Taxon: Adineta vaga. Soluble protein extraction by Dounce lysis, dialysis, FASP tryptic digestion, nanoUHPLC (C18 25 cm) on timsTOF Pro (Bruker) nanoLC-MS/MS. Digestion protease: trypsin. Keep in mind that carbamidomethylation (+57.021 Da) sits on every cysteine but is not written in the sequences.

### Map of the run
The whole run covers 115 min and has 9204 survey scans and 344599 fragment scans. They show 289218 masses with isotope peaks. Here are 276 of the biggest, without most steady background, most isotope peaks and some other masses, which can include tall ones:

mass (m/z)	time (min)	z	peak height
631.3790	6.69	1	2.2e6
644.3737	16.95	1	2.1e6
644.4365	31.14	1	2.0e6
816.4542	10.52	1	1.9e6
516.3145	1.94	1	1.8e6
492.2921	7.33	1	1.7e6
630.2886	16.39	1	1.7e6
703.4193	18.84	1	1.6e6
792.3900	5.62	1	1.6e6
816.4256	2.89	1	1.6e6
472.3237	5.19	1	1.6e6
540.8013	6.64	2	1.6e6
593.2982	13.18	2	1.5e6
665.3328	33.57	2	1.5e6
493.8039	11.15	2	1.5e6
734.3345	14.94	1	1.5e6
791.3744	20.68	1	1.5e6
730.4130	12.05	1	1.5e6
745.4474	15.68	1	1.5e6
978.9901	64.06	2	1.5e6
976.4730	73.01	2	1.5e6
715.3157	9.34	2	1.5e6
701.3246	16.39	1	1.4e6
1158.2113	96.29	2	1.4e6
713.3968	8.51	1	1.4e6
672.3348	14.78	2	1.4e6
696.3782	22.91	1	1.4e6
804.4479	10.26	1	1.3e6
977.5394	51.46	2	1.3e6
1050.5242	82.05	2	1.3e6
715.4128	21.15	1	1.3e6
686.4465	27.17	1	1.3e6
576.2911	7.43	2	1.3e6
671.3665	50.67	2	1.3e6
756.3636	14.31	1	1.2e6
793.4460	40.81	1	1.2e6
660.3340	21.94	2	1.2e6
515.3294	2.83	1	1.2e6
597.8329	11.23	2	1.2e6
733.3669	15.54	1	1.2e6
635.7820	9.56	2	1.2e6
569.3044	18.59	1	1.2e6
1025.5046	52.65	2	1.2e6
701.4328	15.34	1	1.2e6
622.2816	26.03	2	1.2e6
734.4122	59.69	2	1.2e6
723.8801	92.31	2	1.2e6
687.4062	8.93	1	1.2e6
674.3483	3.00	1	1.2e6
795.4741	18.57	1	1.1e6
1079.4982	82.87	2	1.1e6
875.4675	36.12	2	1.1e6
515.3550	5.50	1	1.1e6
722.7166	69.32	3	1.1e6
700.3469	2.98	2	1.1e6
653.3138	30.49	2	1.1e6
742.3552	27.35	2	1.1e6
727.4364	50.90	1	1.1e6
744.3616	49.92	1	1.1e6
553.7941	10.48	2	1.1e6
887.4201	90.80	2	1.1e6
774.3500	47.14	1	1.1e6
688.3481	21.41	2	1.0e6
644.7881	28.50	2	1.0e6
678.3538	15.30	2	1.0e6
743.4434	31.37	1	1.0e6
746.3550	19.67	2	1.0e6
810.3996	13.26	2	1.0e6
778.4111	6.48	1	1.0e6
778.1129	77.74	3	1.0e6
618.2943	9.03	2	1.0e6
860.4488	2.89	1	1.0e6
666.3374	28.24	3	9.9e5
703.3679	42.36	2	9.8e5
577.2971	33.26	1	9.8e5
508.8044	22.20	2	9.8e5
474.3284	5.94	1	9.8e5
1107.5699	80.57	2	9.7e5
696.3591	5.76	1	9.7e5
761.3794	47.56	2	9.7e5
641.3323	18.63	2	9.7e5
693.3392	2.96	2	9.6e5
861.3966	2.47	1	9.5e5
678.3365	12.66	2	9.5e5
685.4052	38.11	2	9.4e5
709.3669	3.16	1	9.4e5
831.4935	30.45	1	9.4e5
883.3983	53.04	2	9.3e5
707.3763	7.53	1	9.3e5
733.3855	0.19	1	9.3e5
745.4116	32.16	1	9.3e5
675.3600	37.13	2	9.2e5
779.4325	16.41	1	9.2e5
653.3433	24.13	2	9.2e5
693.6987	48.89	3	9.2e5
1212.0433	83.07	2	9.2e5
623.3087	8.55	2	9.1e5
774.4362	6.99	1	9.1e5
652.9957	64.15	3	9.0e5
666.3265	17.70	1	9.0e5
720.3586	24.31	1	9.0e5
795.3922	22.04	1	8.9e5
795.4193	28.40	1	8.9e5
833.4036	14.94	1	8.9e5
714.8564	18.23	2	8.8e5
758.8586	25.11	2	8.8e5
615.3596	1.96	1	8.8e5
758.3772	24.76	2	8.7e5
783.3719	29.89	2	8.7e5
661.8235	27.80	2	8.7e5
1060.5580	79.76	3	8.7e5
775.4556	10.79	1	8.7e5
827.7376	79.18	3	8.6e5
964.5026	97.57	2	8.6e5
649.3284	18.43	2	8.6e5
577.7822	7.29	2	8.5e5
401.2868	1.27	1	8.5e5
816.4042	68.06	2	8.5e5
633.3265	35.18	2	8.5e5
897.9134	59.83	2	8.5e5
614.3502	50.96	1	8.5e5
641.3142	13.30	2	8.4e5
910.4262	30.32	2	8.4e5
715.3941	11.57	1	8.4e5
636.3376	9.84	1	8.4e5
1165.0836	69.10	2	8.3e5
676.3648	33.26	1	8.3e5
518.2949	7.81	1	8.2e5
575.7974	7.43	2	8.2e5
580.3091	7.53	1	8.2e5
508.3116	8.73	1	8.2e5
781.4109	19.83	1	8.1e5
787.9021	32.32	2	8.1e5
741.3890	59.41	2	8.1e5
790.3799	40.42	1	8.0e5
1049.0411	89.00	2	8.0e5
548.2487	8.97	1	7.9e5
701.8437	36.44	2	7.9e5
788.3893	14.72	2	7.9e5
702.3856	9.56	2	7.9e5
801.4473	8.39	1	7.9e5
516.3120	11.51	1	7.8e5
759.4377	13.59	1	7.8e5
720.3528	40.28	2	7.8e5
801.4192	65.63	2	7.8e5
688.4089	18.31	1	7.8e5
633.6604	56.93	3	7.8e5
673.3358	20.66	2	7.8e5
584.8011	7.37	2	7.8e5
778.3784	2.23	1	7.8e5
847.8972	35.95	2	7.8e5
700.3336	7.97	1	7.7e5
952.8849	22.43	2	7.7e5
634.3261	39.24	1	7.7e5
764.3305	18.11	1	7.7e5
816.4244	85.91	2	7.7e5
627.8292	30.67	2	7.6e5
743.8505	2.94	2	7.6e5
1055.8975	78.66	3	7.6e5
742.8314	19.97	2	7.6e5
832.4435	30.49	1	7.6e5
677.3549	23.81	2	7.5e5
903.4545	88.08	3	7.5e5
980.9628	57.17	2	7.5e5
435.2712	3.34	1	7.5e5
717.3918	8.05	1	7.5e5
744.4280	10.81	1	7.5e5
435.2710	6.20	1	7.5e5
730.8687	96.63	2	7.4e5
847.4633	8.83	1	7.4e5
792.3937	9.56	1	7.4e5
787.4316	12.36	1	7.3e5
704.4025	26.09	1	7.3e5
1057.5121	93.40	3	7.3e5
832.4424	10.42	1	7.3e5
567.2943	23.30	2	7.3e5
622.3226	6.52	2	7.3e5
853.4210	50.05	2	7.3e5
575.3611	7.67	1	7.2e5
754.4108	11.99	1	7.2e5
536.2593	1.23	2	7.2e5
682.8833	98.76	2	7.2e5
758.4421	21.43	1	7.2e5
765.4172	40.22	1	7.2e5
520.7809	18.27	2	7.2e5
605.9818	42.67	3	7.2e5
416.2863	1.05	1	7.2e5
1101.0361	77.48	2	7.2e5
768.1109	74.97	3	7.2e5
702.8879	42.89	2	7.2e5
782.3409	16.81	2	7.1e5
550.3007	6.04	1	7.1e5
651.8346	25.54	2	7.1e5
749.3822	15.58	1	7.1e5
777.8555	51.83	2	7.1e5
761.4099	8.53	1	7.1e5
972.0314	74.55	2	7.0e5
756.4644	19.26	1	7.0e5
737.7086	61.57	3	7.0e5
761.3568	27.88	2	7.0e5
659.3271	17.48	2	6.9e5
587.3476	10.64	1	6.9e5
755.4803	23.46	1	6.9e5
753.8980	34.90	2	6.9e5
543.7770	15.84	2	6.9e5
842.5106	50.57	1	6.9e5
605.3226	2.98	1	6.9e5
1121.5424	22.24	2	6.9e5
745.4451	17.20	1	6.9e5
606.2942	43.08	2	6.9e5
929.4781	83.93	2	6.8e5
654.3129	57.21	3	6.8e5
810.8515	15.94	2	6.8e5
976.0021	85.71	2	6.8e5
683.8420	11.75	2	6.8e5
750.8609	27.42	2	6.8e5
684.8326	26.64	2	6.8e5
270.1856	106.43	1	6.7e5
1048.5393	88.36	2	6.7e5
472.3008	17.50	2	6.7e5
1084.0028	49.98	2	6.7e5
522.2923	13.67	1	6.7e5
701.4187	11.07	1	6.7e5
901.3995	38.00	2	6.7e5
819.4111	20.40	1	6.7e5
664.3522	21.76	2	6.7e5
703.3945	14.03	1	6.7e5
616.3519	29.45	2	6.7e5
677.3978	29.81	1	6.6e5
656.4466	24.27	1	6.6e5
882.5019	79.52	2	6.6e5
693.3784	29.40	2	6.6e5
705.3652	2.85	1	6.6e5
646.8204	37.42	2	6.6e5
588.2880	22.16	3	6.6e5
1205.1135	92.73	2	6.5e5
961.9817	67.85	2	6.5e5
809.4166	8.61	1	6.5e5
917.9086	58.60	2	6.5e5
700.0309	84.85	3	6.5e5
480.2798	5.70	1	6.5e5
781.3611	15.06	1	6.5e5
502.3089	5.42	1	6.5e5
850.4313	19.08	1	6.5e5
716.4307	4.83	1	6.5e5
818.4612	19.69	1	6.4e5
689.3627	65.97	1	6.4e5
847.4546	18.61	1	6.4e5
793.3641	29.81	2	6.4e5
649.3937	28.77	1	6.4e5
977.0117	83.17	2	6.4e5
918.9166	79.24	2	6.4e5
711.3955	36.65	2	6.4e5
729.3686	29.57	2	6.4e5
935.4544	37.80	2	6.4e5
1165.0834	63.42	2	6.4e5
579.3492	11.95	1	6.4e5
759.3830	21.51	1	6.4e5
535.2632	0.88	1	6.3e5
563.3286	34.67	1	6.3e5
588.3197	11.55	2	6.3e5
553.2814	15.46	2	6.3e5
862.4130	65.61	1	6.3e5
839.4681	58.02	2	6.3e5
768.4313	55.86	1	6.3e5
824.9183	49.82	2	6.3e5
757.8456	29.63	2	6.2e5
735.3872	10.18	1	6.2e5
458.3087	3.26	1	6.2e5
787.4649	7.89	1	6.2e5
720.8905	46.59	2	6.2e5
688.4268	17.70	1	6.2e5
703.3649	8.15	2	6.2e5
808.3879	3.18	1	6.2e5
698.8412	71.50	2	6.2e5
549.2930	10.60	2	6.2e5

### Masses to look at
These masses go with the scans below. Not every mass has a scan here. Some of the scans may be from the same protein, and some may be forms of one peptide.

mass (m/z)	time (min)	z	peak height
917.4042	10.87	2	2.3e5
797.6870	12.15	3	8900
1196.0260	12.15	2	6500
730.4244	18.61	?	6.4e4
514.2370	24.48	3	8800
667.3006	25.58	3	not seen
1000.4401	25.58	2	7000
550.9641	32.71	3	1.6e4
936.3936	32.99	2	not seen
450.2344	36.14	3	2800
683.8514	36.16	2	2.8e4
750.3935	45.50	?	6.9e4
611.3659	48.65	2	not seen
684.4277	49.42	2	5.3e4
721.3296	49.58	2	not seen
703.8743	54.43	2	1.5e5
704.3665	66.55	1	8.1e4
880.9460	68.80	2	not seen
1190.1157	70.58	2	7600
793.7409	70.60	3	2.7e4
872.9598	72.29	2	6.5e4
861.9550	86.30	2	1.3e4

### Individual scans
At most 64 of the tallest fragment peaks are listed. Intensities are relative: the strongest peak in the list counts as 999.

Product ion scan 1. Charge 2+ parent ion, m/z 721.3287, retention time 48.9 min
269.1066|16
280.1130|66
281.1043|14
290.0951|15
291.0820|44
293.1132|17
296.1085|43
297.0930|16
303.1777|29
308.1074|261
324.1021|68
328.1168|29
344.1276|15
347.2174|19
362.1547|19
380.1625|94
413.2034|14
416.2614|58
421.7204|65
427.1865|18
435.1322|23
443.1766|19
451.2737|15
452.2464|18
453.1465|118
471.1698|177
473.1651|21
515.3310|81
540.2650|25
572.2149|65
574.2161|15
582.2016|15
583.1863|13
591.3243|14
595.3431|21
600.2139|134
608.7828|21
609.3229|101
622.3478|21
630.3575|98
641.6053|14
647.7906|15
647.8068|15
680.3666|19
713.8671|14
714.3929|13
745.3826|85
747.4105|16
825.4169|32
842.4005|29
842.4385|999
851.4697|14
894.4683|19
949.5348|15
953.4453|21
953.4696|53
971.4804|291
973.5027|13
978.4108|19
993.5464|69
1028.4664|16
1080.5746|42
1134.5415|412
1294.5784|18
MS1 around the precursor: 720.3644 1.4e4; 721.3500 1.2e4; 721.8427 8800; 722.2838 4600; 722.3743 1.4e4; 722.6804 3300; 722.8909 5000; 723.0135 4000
Proposed peptide: FCYEPDDVIQR
Certainty: 99%
Protein: Spermatogenesis-associated protein 6 N-terminal domain-containing protein (EDS130_LOCUS4461, A0A814J7D5, Adineta ricciae)
Fragment annotation: 303.1777 (y2), 416.2614 (y3), 515.3310 (y4), 630.3575 (y5), 745.3826 (y6), 842.4385 (y7), 421.7204 (y7²⁺), 971.4804 (y8), 1134.5415 (y9), 1294.5784 (y10), 647.7906 (y10²⁺), 308.1074 (b2), 471.1698 (b3), 600.2139 (b4), 825.4169 (y7-NH3), 953.4696 (y8-H2O), 290.0951 (b2-H2O), 582.2016 (b4-H2O), 280.1130 (a2), 443.1766 (a3), 572.2149 (a4), 293.1132 (internal-YE), 296.1085 (internal-CY-CO), 324.1021 (internal-CY), 328.1168 (internal-PDD), 435.1322 (internal-CYE-H2O), 453.1465 (internal-CYE), 540.2650 (internal-PDDVI)

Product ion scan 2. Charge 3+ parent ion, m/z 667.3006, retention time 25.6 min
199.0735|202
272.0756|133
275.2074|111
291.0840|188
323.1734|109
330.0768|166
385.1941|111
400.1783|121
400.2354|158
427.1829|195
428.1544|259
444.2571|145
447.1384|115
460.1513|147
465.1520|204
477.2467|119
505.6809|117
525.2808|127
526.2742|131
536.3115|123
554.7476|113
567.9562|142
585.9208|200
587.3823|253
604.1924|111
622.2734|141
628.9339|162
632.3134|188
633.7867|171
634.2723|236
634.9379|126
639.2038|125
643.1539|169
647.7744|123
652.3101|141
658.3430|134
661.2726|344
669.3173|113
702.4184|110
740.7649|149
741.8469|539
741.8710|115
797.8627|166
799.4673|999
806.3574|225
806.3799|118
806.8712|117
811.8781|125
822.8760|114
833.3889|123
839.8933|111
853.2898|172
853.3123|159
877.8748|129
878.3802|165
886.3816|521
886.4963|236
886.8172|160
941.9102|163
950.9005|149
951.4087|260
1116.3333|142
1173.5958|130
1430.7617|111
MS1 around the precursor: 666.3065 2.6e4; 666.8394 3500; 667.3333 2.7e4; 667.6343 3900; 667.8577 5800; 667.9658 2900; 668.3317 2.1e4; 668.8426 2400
Proposed peptide: VECEGYDCTSPDAQIKK
Certainty: 99%
Protein: tRNA-binding domain-containing protein (XAT740_LOCUS40760, A0A815UTD9, Adineta ricciae)
Fragment annotation: 275.2074 (y2), 587.3823 (y5), 702.4184 (y6), 799.4673 (y7), 400.2354 (y7²⁺), 886.4963 (y8), 741.8469 (y13²⁺), 806.3799 (y14²⁺), 886.3816 (y15²⁺), 950.9005 (y16²⁺), 634.2723 (y16³⁺), 853.3123 (b7), 797.8627 (y14-NH3²⁺), 877.8748 (y15-NH3²⁺), 941.9102 (y16-H2O²⁺), 878.3802 (y15-NH3²⁺ iso1), 951.4087 (y16²⁺ iso1)

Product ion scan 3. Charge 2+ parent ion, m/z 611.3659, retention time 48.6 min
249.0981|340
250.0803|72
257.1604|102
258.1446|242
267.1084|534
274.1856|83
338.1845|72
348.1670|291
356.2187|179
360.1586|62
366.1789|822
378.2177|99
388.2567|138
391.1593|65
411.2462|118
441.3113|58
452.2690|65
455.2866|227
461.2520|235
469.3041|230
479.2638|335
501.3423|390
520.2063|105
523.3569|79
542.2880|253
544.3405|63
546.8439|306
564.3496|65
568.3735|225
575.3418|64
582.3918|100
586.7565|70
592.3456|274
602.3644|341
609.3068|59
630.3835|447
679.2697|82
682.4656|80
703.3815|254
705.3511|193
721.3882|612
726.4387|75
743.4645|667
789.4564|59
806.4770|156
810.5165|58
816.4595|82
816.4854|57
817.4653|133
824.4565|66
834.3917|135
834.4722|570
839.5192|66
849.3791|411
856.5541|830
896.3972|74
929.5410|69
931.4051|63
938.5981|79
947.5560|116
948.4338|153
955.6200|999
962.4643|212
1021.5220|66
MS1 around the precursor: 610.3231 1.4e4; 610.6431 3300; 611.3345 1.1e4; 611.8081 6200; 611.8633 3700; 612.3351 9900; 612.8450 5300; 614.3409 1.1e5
Proposed peptide: EHVLIELIQK
Certainty: 99%
Protein: Spermatogenesis-associated protein 6 N-terminal domain-containing protein (EDS130_LOCUS4461, A0A814J7D5, Adineta ricciae)
Fragment annotation: 388.2567 (y3), 501.3423 (y4), 630.3835 (y5), 743.4645 (y6), 856.5541 (y7), 955.6200 (y8), 546.8439 (y9²⁺), 267.1084 (b2), 366.1789 (b3), 479.2638 (b4), 592.3456 (b5), 721.3882 (b6), 834.4722 (b7), 947.5560 (b8), 257.1604 (y2-H2O), 258.1446 (y2-NH3), 726.4387 (y6-NH3), 839.5192 (y7-NH3), 938.5981 (y8-NH3), 469.3041 (y8-H2O²⁺), 249.0981 (b2-H2O), 348.1670 (b3-H2O), 461.2520 (b4-H2O), 703.3815 (b6-H2O), 816.4595 (b7-H2O), 929.5410 (b8-H2O), 338.1845 (a3), 564.3496 (a5), 806.4770 (a7), 602.3644 (parent-H2O²⁺), 356.2187 (internal-LIE), 455.2866 (internal-VLIE)

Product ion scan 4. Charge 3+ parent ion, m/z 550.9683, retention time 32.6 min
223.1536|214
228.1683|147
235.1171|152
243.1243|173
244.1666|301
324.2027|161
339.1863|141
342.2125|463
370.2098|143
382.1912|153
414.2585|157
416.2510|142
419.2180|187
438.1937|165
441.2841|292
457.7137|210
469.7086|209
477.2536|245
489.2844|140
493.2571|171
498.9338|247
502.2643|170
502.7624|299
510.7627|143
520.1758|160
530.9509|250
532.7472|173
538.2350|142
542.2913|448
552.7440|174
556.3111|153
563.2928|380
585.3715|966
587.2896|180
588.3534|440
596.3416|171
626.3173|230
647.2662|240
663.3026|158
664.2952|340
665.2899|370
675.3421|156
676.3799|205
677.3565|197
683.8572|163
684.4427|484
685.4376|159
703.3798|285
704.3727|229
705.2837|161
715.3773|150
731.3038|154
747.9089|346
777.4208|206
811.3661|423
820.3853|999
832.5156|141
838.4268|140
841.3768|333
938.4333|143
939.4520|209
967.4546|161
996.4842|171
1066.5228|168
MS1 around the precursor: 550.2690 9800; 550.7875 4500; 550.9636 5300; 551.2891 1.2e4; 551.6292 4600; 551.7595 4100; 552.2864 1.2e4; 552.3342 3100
Proposed peptide: GVKQQ(deam)YDFVNKVPK
Certainty: 60%
Other possibilities: GVKQ(deam)QYDFVNKVPK, 40%
These differ only in where the modification sits.
Protein: tRNA-binding domain-containing protein (XAT740_LOCUS40760, A0A815UTD9, Adineta ricciae)
Fragment annotation for the leading candidate: 244.1666 (y2), 585.3715 (y5), 684.4427 (y6), 683.8572 (y11²⁺), 747.9089 (y12²⁺), 542.2913 (b5), 820.3853 (b7), 967.4546 (b8), 1066.5228 (b9), 704.3727 (b12²⁺), 675.3421 (y11-NH3²⁺), 342.2125 (internal-VNK), 441.2841 (internal-VNKV), 489.2844 (internal-FVNK)

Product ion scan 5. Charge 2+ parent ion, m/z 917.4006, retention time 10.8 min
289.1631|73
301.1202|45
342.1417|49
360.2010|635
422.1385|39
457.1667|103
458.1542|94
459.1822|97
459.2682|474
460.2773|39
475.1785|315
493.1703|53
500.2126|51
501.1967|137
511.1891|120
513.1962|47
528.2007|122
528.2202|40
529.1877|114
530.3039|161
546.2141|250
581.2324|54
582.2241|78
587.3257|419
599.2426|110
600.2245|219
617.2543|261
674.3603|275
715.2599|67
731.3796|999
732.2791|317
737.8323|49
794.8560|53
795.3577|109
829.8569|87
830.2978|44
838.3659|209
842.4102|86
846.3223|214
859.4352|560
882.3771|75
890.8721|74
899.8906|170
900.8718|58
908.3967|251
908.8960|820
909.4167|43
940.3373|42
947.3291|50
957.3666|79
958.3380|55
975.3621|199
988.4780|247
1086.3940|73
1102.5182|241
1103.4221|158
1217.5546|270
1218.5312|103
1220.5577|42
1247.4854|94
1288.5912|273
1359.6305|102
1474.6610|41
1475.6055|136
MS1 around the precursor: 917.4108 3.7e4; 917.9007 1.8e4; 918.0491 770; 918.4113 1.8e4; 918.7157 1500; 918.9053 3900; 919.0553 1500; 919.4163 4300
Proposed peptide: GNTTGDANDDQASGAVANR
Certainty: 95%
Protein: Uncharacterized protein (XAT740_LOCUS39937, A0A815TPY6, Adineta ricciae)
Fragment annotation: 289.1631 (y2), 360.2010 (y3), 459.2682 (y4), 530.3039 (y5), 587.3257 (y6), 674.3603 (y7), 988.4780 (y10), 1217.5546 (y12), 1288.5912 (y13), 546.2141 (b6), 617.2543 (b7), 846.3223 (b9), 1247.4854 (b13), 528.2007 (b6-H2O), 529.1877 (b6-NH3), 599.2426 (b7-H2O), 600.2245 (b7-NH3), 908.3967 (parent-H2O²⁺), 908.8960 (parent-NH3²⁺)

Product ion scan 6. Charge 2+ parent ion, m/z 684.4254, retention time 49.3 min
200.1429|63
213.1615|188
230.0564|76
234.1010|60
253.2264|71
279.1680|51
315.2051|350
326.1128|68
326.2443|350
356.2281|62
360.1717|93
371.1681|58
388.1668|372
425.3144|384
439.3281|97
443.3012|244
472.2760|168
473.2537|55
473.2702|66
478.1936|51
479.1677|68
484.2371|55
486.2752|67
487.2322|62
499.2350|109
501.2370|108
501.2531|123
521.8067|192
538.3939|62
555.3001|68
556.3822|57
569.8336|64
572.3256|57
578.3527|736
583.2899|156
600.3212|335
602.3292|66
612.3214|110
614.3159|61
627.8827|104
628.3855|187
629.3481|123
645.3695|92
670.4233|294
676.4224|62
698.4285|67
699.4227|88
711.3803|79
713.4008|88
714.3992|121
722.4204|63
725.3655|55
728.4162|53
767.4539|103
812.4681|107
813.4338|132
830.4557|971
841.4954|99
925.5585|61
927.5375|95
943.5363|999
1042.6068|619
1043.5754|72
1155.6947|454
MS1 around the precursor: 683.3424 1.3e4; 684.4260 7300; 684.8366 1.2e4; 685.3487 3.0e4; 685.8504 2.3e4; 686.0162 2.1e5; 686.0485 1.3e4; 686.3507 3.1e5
Proposed peptide: LVIVLCNLKPAK
Certainty: 99%
Protein: tRNA-binding domain-containing protein (XAT740_LOCUS40760, A0A815UTD9, Adineta ricciae)
Fragment annotation: 315.2051 (y3), 443.3012 (y4), 556.3822 (y5), 670.4233 (y6), 830.4557 (y7), 943.5363 (y8), 472.2760 (y8²⁺), 1042.6068 (y9), 521.8067 (y9²⁺), 1155.6947 (y10), 578.3527 (y10²⁺), 627.8827 (y11²⁺), 213.1615 (b2), 326.2443 (b3), 425.3144 (b4), 538.3939 (b5), 698.4285 (b6), 812.4681 (b7), 925.5585 (b8), 813.4338 (y7-NH3), 569.8336 (y10-NH3²⁺), 356.2281 (internal-NLK), 388.1668 (internal-LCN), 486.2752 (internal-IVLC), 487.2322 (internal-VLCN), 501.2531 (internal-LCNL)

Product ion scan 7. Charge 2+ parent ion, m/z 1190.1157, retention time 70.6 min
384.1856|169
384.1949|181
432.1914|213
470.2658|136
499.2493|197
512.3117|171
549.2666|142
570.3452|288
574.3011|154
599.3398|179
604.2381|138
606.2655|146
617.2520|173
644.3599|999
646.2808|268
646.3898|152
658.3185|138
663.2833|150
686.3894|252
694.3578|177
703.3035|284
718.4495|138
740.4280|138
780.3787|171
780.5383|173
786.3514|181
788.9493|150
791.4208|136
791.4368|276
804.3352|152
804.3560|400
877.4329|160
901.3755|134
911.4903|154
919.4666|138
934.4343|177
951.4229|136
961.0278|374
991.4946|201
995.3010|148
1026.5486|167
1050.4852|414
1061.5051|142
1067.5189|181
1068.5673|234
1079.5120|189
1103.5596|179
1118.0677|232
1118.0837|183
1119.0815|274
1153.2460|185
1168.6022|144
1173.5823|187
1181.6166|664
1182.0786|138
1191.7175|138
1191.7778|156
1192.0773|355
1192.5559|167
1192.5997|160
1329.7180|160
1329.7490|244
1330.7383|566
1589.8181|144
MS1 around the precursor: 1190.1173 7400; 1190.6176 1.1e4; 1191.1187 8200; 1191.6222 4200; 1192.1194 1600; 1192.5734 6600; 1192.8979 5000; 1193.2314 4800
Proposed peptide: AAGEM(ox)VAGTFVPIKEAFPTEAVK
Certainty: 90%
Protein: Uncharacterized protein (XAT740_LOCUS39937, A0A815TPY6, Adineta ricciae)
Fragment annotation: 644.3599 (y6), 791.4368 (y7), 991.4946 (y9), 1329.7490 (y12), 1119.0815 (y21²⁺), 646.2808 (b7), 703.3035 (b8), 804.3560 (b9), 951.4229 (b10), 1050.4852 (b11), 1067.5189 (b21²⁺), 786.3514 (b9-H2O), 1181.6166 (parent-NH3²⁺), 686.3894 (internal-PIKEAF)

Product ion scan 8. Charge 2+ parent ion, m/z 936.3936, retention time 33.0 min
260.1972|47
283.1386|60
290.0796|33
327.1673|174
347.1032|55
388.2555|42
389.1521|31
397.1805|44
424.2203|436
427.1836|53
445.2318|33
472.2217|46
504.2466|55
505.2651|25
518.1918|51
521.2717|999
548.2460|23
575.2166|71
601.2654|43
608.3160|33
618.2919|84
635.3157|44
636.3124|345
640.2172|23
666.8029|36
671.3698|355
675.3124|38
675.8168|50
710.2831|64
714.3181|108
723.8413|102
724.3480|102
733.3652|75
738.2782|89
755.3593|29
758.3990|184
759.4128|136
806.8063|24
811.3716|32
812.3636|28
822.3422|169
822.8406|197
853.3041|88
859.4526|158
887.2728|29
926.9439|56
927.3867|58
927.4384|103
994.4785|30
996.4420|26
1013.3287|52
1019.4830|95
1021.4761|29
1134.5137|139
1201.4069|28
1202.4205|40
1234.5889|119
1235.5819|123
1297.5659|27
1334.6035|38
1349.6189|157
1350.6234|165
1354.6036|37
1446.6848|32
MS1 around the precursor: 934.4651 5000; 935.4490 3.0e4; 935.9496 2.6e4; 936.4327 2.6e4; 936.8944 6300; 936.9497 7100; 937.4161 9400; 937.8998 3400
Against scan 2, this peptide measures about 128.11 Da lighter. The peaks in common include that scan's b7. Moved by the same mass, divided by the ion's charge: scan 2's y7 to 671.3698 (y6 here), y8 to 758.3990 (y7 here), y15²⁺ to 822.3422 (y14²⁺ here).
Proposed peptide: VECEGYDCTSPDAQIK
Certainty: 99%
Protein: tRNA-binding domain-containing protein (XAT740_LOCUS40760, A0A815UTD9, Adineta ricciae)
Fragment annotation: 260.1972 (y2), 388.2555 (y3), 671.3698 (y6), 758.3990 (y7), 859.4526 (y8), 1019.4830 (y9), 1134.5137 (y10), 1297.5659 (y11), 1354.6036 (y12), 822.3422 (y14²⁺), 389.1521 (b3), 518.1918 (b4), 575.2166 (b5), 738.2782 (b6), 853.3041 (b7), 1013.3287 (b8), 1201.4069 (b10), 710.2831 (a6), 927.3867 (parent-H2O²⁺), 347.1032 (internal-CEG), 822.8406 (y14²⁺ iso1), 1202.4205 (b10 iso1)

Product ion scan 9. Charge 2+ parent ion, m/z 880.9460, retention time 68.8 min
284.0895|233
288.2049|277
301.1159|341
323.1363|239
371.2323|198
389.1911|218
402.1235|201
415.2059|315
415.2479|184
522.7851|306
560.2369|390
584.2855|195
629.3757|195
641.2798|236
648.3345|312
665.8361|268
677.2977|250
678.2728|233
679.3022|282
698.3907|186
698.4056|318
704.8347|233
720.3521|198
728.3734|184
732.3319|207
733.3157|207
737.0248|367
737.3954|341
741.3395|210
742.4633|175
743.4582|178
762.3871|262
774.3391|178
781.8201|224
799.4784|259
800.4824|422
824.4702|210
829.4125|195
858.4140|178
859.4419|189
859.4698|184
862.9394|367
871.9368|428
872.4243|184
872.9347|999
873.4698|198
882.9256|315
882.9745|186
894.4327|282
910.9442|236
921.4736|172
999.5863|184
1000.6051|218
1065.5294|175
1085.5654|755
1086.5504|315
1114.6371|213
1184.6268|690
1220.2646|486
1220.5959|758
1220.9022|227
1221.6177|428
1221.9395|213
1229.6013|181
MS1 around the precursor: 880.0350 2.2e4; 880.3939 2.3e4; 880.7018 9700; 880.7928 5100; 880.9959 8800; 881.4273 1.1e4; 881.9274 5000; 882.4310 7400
Proposed peptide: QGDIYVNICLLGMHK
Certainty: 90%
Protein: Spermatogenesis-associated protein 6 N-terminal domain-containing protein (EDS130_LOCUS4461, A0A814J7D5, Adineta ricciae)
Fragment annotation: 698.4056 (y6), 1085.5654 (y9), 1184.6268 (y10), 301.1159 (b3), 665.8361 (y11-NH3²⁺), 284.0895 (b3-NH3), 560.2369 (b5-NH3), 871.9368 (parent-H2O²⁺)

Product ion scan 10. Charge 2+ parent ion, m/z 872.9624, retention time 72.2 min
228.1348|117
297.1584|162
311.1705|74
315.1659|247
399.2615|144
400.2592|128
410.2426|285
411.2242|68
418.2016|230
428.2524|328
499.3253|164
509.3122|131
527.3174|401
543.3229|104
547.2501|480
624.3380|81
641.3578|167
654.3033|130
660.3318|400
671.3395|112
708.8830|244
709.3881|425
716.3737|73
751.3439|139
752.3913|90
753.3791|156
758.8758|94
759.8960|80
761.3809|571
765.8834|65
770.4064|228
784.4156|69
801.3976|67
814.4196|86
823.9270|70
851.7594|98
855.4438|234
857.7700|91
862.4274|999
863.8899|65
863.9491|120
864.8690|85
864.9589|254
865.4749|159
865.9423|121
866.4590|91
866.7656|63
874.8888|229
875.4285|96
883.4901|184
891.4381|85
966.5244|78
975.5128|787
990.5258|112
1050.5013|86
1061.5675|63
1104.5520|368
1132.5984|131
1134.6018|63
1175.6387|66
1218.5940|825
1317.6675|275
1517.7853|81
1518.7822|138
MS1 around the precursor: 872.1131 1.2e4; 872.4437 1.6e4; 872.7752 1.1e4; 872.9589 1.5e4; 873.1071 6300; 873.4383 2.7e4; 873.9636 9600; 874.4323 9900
Proposed peptide: VQSLVDEIVTLENER as its M+1 isotope
Certainty: 90%
Other possibilities: QVSLVDEIVTLENER as its M+1 isotope, 5%
Two adjacent residues could be the other way round.
Protein: tRNA-binding domain-containing protein (XAT740_LOCUS40760, A0A815UTD9, Adineta ricciae)
Fragment annotation for the leading candidate: 418.2016 (y3), 547.2501 (y4), 660.3318 (y5), 761.3809 (y6), 228.1348 (b2), 315.1659 (b3), 428.2524 (b4), 527.3174 (b5), 814.4196 (y14-NH3²⁺), 297.1584 (b3-H2O), 410.2426 (b4-H2O), 411.2242 (b4-NH3), 509.3122 (b5-H2O), 624.3380 (b6-H2O), 753.3791 (b7-H2O), 866.4590 (b8-H2O), 966.5244 (b9-NH3), 400.2592 (a4), 499.3253 (a5), 863.9491 (parent-NH3²⁺)

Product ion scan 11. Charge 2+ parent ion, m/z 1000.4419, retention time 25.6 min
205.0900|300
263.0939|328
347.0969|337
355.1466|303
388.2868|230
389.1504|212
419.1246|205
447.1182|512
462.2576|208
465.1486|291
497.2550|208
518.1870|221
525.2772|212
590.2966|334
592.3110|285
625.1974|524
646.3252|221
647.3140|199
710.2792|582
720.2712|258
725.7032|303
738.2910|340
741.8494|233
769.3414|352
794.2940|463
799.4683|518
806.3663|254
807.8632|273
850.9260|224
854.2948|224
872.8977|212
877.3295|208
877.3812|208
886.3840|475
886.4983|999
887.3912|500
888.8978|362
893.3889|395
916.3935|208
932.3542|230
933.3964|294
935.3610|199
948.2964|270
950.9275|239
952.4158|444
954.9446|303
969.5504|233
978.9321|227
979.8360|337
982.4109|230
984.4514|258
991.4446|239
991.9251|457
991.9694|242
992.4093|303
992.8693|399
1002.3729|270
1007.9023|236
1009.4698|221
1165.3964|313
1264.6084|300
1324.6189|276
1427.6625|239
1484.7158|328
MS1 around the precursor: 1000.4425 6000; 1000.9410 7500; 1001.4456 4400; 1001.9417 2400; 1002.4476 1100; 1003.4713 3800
The same neutral mass as scan 2, in a different charge state and at about the same time. Shared peaks include scan 2's y7, y8, y13²⁺, y14²⁺ and y15²⁺.
Proposed peptide: VECEGYDCTSPDAQIKK
Certainty: 90%
Protein: tRNA-binding domain-containing protein (XAT740_LOCUS40760, A0A815UTD9, Adineta ricciae)
Fragment annotation: 388.2868 (y3), 799.4683 (y7), 886.4983 (y8), 741.8494 (y13²⁺), 806.3663 (y14²⁺), 886.3840 (y15²⁺), 389.1504 (b3), 518.1870 (b4), 969.5504 (y9-H2O), 877.3812 (y15-H2O²⁺), 720.2712 (b6-H2O), 991.4446 (parent-H2O²⁺), 991.9251 (parent-NH3²⁺), 419.1246 (internal-ECE)

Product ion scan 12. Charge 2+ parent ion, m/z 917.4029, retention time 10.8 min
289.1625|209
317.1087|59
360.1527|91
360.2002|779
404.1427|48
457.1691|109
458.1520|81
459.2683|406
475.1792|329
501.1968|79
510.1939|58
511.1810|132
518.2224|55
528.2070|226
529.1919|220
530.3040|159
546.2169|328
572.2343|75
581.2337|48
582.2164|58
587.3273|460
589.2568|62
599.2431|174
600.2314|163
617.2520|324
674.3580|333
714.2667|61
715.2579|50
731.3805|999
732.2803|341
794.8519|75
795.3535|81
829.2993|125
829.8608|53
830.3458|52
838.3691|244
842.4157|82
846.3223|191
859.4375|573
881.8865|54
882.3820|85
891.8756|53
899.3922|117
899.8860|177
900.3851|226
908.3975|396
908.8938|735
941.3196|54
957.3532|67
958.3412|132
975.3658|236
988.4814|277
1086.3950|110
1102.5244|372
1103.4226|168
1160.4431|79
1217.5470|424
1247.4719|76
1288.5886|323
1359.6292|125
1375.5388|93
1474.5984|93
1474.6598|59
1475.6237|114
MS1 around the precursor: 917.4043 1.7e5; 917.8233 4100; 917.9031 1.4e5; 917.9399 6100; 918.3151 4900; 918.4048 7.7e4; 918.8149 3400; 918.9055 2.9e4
Same precursor as scan 5 and at about the same time. The peaks in common include scan 5's y3, y4, y5, y6, y7, y10, y12 and y13.
Proposed peptide: GNTTGDANDDQASGAVANR
Certainty: 70%
Other possibilities: GNTTGDADNDQASGAVANR, 25%
Two adjacent residues could be the other way round.
Protein: Uncharacterized protein (XAT740_LOCUS39937, A0A815TPY6, Adineta ricciae), if the peptide is right
Fragment annotation for the leading candidate: 289.1625 (y2), 360.2002 (y3), 459.2683 (y4), 530.3040 (y5), 587.3273 (y6), 674.3580 (y7), 988.4814 (y10), 1217.5470 (y12), 1288.5886 (y13), 546.2169 (b6), 617.2520 (b7), 846.3223 (b9), 1160.4431 (b12), 1247.4719 (b13), 1375.5388 (b15), 1474.5984 (b16), 528.2070 (b6-H2O), 529.1919 (b6-NH3), 599.2431 (b7-H2O), 600.2314 (b7-NH3), 714.2667 (b8-NH3), 829.2993 (b9-NH3), 518.2224 (a6), 589.2568 (a7), 908.3975 (parent-H2O²⁺), 908.8938 (parent-NH3²⁺)

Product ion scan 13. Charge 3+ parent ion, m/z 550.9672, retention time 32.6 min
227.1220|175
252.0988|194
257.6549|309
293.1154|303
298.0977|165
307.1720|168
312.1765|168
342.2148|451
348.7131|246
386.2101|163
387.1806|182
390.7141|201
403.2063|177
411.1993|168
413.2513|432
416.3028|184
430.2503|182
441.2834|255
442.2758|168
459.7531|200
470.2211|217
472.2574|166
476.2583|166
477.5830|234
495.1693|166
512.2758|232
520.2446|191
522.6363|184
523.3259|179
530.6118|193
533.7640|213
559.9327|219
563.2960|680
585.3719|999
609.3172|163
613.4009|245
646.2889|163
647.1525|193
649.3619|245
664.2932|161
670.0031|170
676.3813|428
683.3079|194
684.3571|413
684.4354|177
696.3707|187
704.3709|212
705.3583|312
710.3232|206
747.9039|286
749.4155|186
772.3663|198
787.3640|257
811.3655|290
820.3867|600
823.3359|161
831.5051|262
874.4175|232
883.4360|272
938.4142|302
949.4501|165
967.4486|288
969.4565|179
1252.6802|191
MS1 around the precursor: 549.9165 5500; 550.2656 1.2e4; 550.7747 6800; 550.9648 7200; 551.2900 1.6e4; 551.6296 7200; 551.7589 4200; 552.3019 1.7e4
Proposed peptide: GVKQQ(deam)YDFVNKVPK
Certainty: 85%
Other possibilities: GVKQ(deam)QYDFVNKVPK, 10%
These differ only in where the modification sits.
Protein: tRNA-binding domain-containing protein (XAT740_LOCUS40760, A0A815UTD9, Adineta ricciae)
Fragment annotation for the leading candidate: 585.3719 (y5), 684.4354 (y6), 831.5051 (y7), 747.9039 (y12²⁺), 413.2513 (b4), 705.3583 (b6), 820.3867 (b7), 967.4486 (b8), 533.7640 (b9²⁺), 704.3709 (b12²⁺), 949.4501 (b8-H2O), 342.2148 (internal-VNK), 441.2834 (internal-VNKV)

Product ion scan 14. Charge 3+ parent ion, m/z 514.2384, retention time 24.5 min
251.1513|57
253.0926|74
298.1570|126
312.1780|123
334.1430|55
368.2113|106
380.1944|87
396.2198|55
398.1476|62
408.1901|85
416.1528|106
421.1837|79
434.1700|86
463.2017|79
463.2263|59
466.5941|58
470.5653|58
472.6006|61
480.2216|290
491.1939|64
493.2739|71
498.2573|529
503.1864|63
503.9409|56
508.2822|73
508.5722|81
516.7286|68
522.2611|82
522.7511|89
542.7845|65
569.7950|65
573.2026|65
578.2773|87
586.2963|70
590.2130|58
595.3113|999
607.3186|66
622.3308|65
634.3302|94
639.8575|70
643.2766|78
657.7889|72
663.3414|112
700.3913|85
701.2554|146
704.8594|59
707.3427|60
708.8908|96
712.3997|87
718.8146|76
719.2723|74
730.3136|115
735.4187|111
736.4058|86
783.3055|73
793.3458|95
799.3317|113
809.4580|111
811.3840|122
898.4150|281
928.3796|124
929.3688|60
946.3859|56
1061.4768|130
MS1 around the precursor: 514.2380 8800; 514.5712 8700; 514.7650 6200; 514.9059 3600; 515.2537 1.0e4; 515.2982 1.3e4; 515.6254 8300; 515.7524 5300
Proposed peptide: NLDHYSSEPWHR
Certainty: 99%
Protein: Spermatogenesis-associated protein 6 N-terminal domain-containing protein (EDS130_LOCUS4461, A0A814J7D5, Adineta ricciae)
Fragment annotation: 312.1780 (y2), 498.2573 (y3), 595.3113 (y4), 298.1570 (y4²⁺), 811.3840 (y6), 898.4150 (y7), 1061.4768 (y8), 480.2216 (b4), 643.2766 (b5), 730.3136 (b6), 946.3859 (b8), 578.2773 (y4-NH3), 799.3317 (b7-H2O), 928.3796 (b8-H2O), 929.3688 (b8-NH3), 253.0926 (internal-DH), 416.1528 (internal-DHY), 503.1864 (internal-DHYS)

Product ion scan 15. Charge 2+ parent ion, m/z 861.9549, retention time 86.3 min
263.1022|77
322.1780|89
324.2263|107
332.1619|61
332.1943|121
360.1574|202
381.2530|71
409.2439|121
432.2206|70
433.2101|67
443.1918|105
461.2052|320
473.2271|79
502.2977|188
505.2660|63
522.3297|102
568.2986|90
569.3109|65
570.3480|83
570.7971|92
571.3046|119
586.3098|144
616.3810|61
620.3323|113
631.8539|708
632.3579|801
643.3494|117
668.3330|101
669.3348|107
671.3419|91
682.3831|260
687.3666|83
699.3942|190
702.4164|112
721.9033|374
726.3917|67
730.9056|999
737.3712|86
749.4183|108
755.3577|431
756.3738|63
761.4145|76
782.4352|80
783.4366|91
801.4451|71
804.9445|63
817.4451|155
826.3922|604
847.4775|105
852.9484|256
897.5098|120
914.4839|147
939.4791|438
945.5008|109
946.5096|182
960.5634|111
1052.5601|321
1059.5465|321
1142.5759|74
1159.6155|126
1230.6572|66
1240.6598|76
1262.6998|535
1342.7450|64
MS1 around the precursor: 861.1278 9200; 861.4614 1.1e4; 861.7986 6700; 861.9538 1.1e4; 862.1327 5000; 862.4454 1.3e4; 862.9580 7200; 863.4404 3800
Proposed peptide: DFPTPILLASYEASAK
Certainty: 99%
Protein: Spermatogenesis-associated protein 6 N-terminal domain-containing protein (EDS130_LOCUS4461, A0A814J7D5, Adineta ricciae)
Fragment annotation: 505.2660 (y5), 668.3330 (y6), 755.3577 (y7), 826.3922 (y8), 939.4791 (y9), 1052.5601 (y10), 1262.6998 (y12), 631.8539 (y12²⁺), 682.3831 (y13²⁺), 730.9056 (y14²⁺), 263.1022 (b2), 360.1574 (b3), 461.2052 (b4), 671.3419 (b6), 897.5098 (b8), 721.9033 (y14-H2O²⁺), 443.1918 (b4-H2O), 332.1619 (a3), 433.2101 (a4), 643.3494 (a6), 852.9484 (parent-H2O²⁺), 324.2263 (internal-PIL), 409.2439 (internal-PTPI), 522.3297 (internal-PTPIL), 632.3579 (y12²⁺ iso1)

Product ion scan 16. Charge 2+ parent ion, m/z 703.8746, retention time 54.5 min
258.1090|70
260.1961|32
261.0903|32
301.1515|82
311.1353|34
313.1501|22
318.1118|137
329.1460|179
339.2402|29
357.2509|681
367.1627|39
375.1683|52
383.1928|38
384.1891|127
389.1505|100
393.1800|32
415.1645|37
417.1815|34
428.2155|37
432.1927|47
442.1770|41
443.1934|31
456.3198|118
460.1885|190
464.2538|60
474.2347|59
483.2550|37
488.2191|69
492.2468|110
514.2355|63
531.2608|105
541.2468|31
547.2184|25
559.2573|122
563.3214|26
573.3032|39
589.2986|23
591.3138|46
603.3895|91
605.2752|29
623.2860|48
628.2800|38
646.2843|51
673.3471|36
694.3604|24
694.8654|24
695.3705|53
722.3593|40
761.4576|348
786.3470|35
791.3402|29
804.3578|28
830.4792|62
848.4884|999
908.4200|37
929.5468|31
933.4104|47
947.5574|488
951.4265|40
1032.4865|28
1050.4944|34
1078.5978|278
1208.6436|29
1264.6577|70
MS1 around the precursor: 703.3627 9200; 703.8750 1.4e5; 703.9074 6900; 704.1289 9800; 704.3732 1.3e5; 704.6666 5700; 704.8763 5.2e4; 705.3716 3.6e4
Compared with scan 7, this peptide measures about 972.48 Da lighter. Recurring here: that scan's b7, b9, b10 and b11.
Proposed peptide: AAGEM(ox)VAGTFVPIK
Certainty: 98%
Protein: Uncharacterized protein (XAT740_LOCUS39937, A0A815TPY6, Adineta ricciae)
Fragment annotation: 260.1961 (y2), 357.2509 (y3), 456.3198 (y4), 603.3895 (y5), 761.4576 (y7), 1078.5978 (y10), 1264.6577 (y12), 329.1460 (b4), 646.2843 (b7), 804.3578 (b9), 951.4265 (b10), 1050.4944 (b11), 339.2402 (y3-H2O), 311.1353 (b4-H2O), 628.2800 (b7-H2O), 786.3470 (b9-H2O), 933.4104 (b10-H2O), 1032.4865 (b11-H2O), 301.1515 (a4), 694.8654 (parent-H2O²⁺), 258.1090 (internal-AGE), 375.1683 (internal-M(ox)VAG)

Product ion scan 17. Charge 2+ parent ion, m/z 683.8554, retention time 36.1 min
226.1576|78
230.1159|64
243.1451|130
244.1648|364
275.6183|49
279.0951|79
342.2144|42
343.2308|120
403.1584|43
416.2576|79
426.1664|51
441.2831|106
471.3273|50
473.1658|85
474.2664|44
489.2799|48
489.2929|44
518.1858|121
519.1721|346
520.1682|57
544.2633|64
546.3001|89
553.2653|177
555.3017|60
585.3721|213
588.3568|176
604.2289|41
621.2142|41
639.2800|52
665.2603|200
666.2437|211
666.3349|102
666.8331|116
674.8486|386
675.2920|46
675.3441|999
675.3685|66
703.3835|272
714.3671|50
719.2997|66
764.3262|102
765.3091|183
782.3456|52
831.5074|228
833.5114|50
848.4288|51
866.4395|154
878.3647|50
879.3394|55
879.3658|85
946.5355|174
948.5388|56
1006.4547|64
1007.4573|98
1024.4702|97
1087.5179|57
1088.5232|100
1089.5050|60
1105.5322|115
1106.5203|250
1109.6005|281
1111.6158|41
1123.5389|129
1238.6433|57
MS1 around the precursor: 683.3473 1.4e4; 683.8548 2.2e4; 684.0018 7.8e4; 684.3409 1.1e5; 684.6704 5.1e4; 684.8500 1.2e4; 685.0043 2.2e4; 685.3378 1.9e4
Proposed peptide: QQ(deam)YDFVNKVPK
Certainty: 99%
Protein: tRNA-binding domain-containing protein (XAT740_LOCUS40760, A0A815UTD9, Adineta ricciae)
Fragment annotation: 244.1648 (y2), 343.2308 (y3), 471.3273 (y4), 585.3721 (y5), 831.5074 (y7), 416.2576 (y7²⁺), 946.5355 (y8), 1109.6005 (y9), 555.3017 (y9²⁺), 1238.6433 (y10), 1024.4702 (b8), 1123.5389 (b9), 546.3001 (y9-H2O²⁺), 403.1584 (b3-H2O), 518.1858 (b4-H2O), 519.1721 (b4-NH3), 665.2603 (b5-H2O), 666.2437 (b5-NH3), 764.3262 (b6-H2O), 765.3091 (b6-NH3), 878.3647 (b7-H2O), 1006.4547 (b8-H2O), 1007.4573 (b8-NH3), 1105.5322 (b9-H2O), 1106.5203 (b9-NH3), 553.2653 (b9-H2O²⁺), 230.1159 (a2), 674.8486 (parent-H2O²⁺), 675.3441 (parent-NH3²⁺), 243.1451 (internal-NK), 279.0951 (internal-YD), 342.2144 (internal-VNK), 426.1664 (internal-YDF), 441.2831 (internal-VNKV), 489.2799 (internal-FVNK)

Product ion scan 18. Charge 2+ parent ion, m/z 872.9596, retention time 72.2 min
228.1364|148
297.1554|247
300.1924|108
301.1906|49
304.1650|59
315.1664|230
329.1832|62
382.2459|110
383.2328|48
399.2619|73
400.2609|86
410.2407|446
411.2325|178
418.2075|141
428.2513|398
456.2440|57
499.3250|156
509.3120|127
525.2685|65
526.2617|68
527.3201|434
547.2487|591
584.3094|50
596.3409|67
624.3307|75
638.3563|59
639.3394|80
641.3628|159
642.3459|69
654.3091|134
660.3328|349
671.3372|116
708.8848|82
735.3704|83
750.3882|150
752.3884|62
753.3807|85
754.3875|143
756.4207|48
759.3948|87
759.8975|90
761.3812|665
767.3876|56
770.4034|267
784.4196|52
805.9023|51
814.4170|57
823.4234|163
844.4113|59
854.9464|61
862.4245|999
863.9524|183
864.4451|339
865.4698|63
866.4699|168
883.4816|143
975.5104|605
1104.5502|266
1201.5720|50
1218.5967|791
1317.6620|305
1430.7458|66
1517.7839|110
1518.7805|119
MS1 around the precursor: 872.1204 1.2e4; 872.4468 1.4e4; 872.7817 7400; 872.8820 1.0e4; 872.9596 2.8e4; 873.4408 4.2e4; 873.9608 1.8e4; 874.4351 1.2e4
Proposed peptide: VQSLVDEIVTLENER as its M+1 isotope
Certainty: 70%
Other possibilities: VQSLVDEIVTLEN(deam)ER, 25%
Deamidation and a 13C precursor both add about 1 Da.
Protein: tRNA-binding domain-containing protein (XAT740_LOCUS40760, A0A815UTD9, Adineta ricciae)
Fragment annotation for the leading candidate: 304.1650 (y2), 418.2075 (y3), 547.2487 (y4), 660.3328 (y5), 761.3812 (y6), 228.1364 (b2), 315.1664 (b3), 428.2513 (b4), 527.3201 (b5), 642.3459 (b6), 750.3882 (y13-NH3²⁺), 814.4170 (y14-NH3²⁺), 297.1554 (b3-H2O), 410.2407 (b4-H2O), 509.3120 (b5-H2O), 624.3307 (b6-H2O), 753.3807 (b7-H2O), 866.4699 (b8-H2O), 499.3250 (a5), 863.9524 (parent-NH3²⁺), 300.1924 (internal-SLV), 329.1832 (internal-QSL), 754.3875 (b7-H2O iso1)

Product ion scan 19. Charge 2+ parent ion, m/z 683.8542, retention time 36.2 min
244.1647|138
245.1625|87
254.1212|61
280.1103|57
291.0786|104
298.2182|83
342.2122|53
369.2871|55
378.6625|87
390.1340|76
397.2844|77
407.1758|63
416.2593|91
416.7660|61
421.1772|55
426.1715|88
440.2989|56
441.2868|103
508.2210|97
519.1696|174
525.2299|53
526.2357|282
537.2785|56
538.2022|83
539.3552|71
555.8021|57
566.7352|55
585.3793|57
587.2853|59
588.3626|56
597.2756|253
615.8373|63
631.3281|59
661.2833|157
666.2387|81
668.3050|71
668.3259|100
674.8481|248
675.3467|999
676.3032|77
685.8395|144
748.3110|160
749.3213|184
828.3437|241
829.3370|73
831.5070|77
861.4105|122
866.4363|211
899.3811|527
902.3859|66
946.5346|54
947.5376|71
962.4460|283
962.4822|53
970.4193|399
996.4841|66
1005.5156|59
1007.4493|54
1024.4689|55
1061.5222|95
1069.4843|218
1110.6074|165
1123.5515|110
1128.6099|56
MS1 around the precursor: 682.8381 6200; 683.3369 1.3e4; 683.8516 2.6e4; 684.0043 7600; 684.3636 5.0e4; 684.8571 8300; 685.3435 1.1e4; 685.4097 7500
Proposed peptide: QQ(deam)YDFVNKVPK
Certainty: 40%
Protein: tRNA-binding domain-containing protein (XAT740_LOCUS40760, A0A815UTD9, Adineta ricciae), if the peptide is right
Fragment annotation: 244.1647 (y2), 585.3793 (y5), 831.5070 (y7), 416.2593 (y7²⁺), 946.5346 (y8), 421.1772 (b3), 1024.4689 (b8), 1123.5515 (b9), 519.1696 (b4-NH3), 666.2387 (b5-NH3), 1007.4493 (b8-NH3), 996.4841 (a8), 674.8481 (parent-H2O²⁺), 675.3467 (parent-NH3²⁺), 342.2122 (internal-VNK)

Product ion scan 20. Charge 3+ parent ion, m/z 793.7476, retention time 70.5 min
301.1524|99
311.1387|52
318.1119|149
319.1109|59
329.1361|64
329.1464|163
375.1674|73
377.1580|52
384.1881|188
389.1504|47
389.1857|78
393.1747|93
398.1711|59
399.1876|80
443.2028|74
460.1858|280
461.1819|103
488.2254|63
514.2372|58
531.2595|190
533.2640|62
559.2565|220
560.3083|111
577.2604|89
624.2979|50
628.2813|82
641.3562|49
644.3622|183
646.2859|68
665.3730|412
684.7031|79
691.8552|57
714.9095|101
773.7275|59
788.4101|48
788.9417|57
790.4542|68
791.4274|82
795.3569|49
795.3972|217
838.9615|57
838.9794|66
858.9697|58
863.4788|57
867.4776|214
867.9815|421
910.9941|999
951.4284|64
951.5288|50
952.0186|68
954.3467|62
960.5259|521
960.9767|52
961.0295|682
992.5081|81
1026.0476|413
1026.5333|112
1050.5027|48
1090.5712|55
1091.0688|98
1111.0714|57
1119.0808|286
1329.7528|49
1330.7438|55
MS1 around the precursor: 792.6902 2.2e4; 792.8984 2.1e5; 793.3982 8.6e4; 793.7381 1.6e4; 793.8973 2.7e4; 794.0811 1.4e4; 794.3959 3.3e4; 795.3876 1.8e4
Same neutral mass as scan 7, at another charge and at about the same time. The peaks in common include scan 7's b7, b10, b11, y6, y7, y12 and y21²⁺.
Proposed peptide: AAGEM(ox)VAGTFVPIKEAFPTEAVK
Certainty: 90%
Protein: Uncharacterized protein (XAT740_LOCUS39937, A0A815TPY6, Adineta ricciae)
Fragment annotation: 644.3622 (y6), 791.4274 (y7), 560.3083 (y10²⁺), 1329.7528 (y12), 665.3730 (y12²⁺), 714.9095 (y13²⁺), 838.9615 (y15²⁺), 867.4776 (y16²⁺), 1026.0476 (y19²⁺), 1090.5712 (y20²⁺), 1119.0808 (y21²⁺), 329.1464 (b4), 646.2859 (b7), 951.4284 (b10), 1050.5027 (b11), 858.9697 (y16-NH3²⁺), 311.1387 (b4-H2O), 628.2813 (b7-H2O), 301.1524 (a4), 375.1674 (internal-M(ox)VAG), 399.1876 (internal-PTEA), 867.9815 (y16²⁺ iso1), 1091.0688 (y20²⁺ iso1)

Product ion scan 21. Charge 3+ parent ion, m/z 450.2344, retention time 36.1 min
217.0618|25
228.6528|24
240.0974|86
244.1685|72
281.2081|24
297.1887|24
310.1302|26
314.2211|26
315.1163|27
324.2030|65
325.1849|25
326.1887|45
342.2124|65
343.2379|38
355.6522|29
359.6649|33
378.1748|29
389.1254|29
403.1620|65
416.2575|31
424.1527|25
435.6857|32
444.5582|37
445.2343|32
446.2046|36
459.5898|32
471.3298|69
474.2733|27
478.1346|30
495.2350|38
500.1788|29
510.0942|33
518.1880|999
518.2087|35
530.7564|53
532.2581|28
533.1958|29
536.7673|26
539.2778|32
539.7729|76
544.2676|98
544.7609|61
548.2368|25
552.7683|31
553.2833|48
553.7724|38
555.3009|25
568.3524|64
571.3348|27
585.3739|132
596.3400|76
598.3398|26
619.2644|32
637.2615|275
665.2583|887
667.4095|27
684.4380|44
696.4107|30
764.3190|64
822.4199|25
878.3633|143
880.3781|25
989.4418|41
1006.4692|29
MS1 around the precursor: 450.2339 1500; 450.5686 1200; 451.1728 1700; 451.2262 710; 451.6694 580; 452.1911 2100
Against scan 17, the neutral mass is about 18.01 Da lighter. The peaks in common include that scan's y2, y3, y4, y5, y7²⁺ and y9²⁺. Moved by the same mass: scan 17's b8 to 1006.4692.
Proposed peptide: (pyro)-QQYDFVNKVPK
Certainty: 99%
Protein: tRNA-binding domain-containing protein (XAT740_LOCUS40760, A0A815UTD9, Adineta ricciae)
Fragment annotation: 244.1685 (y2), 343.2379 (y3), 471.3298 (y4), 585.3739 (y5), 684.4380 (y6), 416.2575 (y7²⁺), 555.3009 (y9²⁺), 240.0974 (b2), 403.1620 (b3), 518.1880 (b4), 665.2583 (b5), 764.3190 (b6), 878.3633 (b7), 1006.4692 (b8), 568.3524 (y5-NH3), 667.4095 (y6-NH3), 500.1788 (b4-H2O), 989.4418 (b8-NH3), 544.2676 (b9-H2O²⁺), 544.7609 (b9-NH3²⁺), 637.2615 (a5), 444.5582 (parent-NH3³⁺), 342.2124 (internal-VNK)

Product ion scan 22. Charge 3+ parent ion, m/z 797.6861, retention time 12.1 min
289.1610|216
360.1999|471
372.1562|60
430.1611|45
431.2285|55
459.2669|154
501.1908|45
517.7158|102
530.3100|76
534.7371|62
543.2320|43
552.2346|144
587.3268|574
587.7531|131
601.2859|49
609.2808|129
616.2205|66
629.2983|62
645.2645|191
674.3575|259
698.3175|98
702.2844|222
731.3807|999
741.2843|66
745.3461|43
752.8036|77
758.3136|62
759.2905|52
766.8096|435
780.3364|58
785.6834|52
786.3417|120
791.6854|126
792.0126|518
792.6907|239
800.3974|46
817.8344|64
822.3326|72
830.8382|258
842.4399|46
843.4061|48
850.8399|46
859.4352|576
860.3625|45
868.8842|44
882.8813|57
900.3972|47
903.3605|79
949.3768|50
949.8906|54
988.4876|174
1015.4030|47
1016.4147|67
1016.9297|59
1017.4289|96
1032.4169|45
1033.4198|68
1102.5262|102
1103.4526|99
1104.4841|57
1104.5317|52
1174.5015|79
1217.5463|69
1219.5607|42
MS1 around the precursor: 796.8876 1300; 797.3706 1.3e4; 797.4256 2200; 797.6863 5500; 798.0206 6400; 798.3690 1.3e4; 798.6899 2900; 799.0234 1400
Against scan 5, this peptide measures about 557.25 Da heavier. Shared peaks include that scan's y2, y3, y4, y5, y6, y7, y10 and y12. Shifted by that mass: scan 5's b6 to 1103.4526 (b12 here), b7 to 1174.5015 (b13 here).
Proposed peptide: KEGGADGNTTGDANDDQASGAVANR
Certainty: 90%
Protein: Uncharacterized protein (XAT740_LOCUS39937, A0A815TPY6, Adineta ricciae)
Fragment annotation: 289.1610 (y2), 360.1999 (y3), 459.2669 (y4), 530.3100 (y5), 587.3268 (y6), 674.3575 (y7), 988.4876 (y10), 1217.5463 (y12), 609.2808 (y12²⁺), 1103.4526 (b12), 552.2346 (b12²⁺), 1174.5015 (b13), 587.7531 (b13²⁺), 702.2844 (b15²⁺), 1016.4147 (b22²⁺), 543.2320 (b12-H2O²⁺), 850.8399 (b18-NH3²⁺), 791.6854 (parent-H2O³⁺), 792.0126 (parent-NH3³⁺)

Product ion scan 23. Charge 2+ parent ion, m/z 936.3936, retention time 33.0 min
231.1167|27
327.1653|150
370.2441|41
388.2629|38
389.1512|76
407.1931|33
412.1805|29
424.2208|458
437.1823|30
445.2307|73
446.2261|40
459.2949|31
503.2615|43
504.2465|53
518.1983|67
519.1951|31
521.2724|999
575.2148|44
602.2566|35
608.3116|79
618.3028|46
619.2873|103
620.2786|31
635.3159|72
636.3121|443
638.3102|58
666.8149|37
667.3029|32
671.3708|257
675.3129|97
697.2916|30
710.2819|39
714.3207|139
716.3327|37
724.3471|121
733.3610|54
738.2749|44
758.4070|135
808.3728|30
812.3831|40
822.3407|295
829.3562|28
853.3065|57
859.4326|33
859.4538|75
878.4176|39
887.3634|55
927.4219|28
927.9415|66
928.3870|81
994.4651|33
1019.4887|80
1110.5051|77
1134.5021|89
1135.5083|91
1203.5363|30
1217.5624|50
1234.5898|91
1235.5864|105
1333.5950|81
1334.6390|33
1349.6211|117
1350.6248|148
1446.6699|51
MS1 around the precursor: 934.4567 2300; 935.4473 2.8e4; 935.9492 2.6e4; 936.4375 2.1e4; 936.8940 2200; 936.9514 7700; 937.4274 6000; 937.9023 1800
Same precursor as scan 8 and at about the same time. The peaks in common include that scan's b7, y3, y6, y7, y8, y9, y10 and y14²⁺.
Proposed peptide: VECEGYDCTSPDAQIK
Certainty: 99%
Protein: tRNA-binding domain-containing protein (XAT740_LOCUS40760, A0A815UTD9, Adineta ricciae)
Fragment annotation: 388.2629 (y3), 459.2949 (y4), 671.3708 (y6), 758.4070 (y7), 859.4538 (y8), 1019.4887 (y9), 1134.5021 (y10), 822.3407 (y14²⁺), 389.1512 (b3), 518.1983 (b4), 575.2148 (b5), 738.2749 (b6), 853.3065 (b7), 370.2441 (y3-H2O), 710.2819 (a6), 1135.5083 (y10 iso1)

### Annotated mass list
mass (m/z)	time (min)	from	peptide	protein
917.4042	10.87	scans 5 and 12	GNTTGDANDDQASGAVANR	Uncharacterized protein (A0A815TPY6)
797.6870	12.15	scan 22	KEGGADGNTTGDANDDQASGAVANR	Uncharacterized protein (A0A815TPY6)
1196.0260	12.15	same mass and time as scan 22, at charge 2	KEGGADGNTTGDANDDQASGAVANR	Uncharacterized protein (A0A815TPY6)
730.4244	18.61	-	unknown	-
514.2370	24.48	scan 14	NLDHYSSEPWHR	Spermatogenesis-associated protein 6 N-terminal domain-containing protein (A0A814J7D5)
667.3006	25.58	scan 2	VECEGYDCTSPDAQIKK	tRNA-binding domain-containing protein (A0A815UTD9)
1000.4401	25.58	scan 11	VECEGYDCTSPDAQIKK	tRNA-binding domain-containing protein (A0A815UTD9)
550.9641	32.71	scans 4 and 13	GVKQQ(deam)YDFVNKVPK (site uncertain)	tRNA-binding domain-containing protein (A0A815UTD9)
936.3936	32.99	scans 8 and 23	VECEGYDCTSPDAQIK	tRNA-binding domain-containing protein (A0A815UTD9)
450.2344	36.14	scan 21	(pyro)-QQYDFVNKVPK	tRNA-binding domain-containing protein (A0A815UTD9)
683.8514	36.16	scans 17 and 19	QQ(deam)YDFVNKVPK	tRNA-binding domain-containing protein (A0A815UTD9)
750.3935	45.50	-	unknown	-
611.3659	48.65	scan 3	EHVLIELIQK	Spermatogenesis-associated protein 6 N-terminal domain-containing protein (A0A814J7D5)
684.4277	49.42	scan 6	LVIVLCNLKPAK	tRNA-binding domain-containing protein (A0A815UTD9)
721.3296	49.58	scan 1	FCYEPDDVIQR	Spermatogenesis-associated protein 6 N-terminal domain-containing protein (A0A814J7D5)
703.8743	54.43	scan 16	AAGEM(ox)VAGTFVPIK	Uncharacterized protein (A0A815TPY6)
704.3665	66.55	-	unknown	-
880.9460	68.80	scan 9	QGDIYVNICLLGMHK	Spermatogenesis-associated protein 6 N-terminal domain-containing protein (A0A814J7D5)
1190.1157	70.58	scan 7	AAGEM(ox)VAGTFVPIKEAFPTEAVK	Uncharacterized protein (A0A815TPY6)
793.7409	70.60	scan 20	AAGEM(ox)VAGTFVPIKEAFPTEAVK	Uncharacterized protein (A0A815TPY6)
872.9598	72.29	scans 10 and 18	VQSLVDEIVTLENER as its M+1 isotope	tRNA-binding domain-containing protein (A0A815UTD9)
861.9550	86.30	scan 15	DFPTPILLASYEASAK	Spermatogenesis-associated protein 6 N-terminal domain-containing protein (A0A814J7D5)

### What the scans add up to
- Scans 1, 3, 9, 14 and 15: 5 peptides of Spermatogenesis-associated protein 6 N-terminal domain-containing protein (EDS130_LOCUS4461, A0A814J7D5, Adineta ricciae). These scans cover residues 29-43, 68-78, 82-107 and 387-398 of its 407 residues.
- Scans 2, 4, 6, 8, 10, 11, 13, 17, 18, 21 and 23: 6 peptides of tRNA-binding domain-containing protein (XAT740_LOCUS40760, A0A815UTD9, Adineta ricciae). These scans cover residues 1075-1103, 1220-1231 and 1265-1281 of its 1326 residues. Scan 19 may belong here too.
- Scans 5, 7, 16, 20 and 22: 4 peptides of Uncharacterized protein (XAT740_LOCUS39937, A0A815TPY6, Adineta ricciae). These scans cover residues 65-112 of its 144 residues. Scan 12 may belong here too.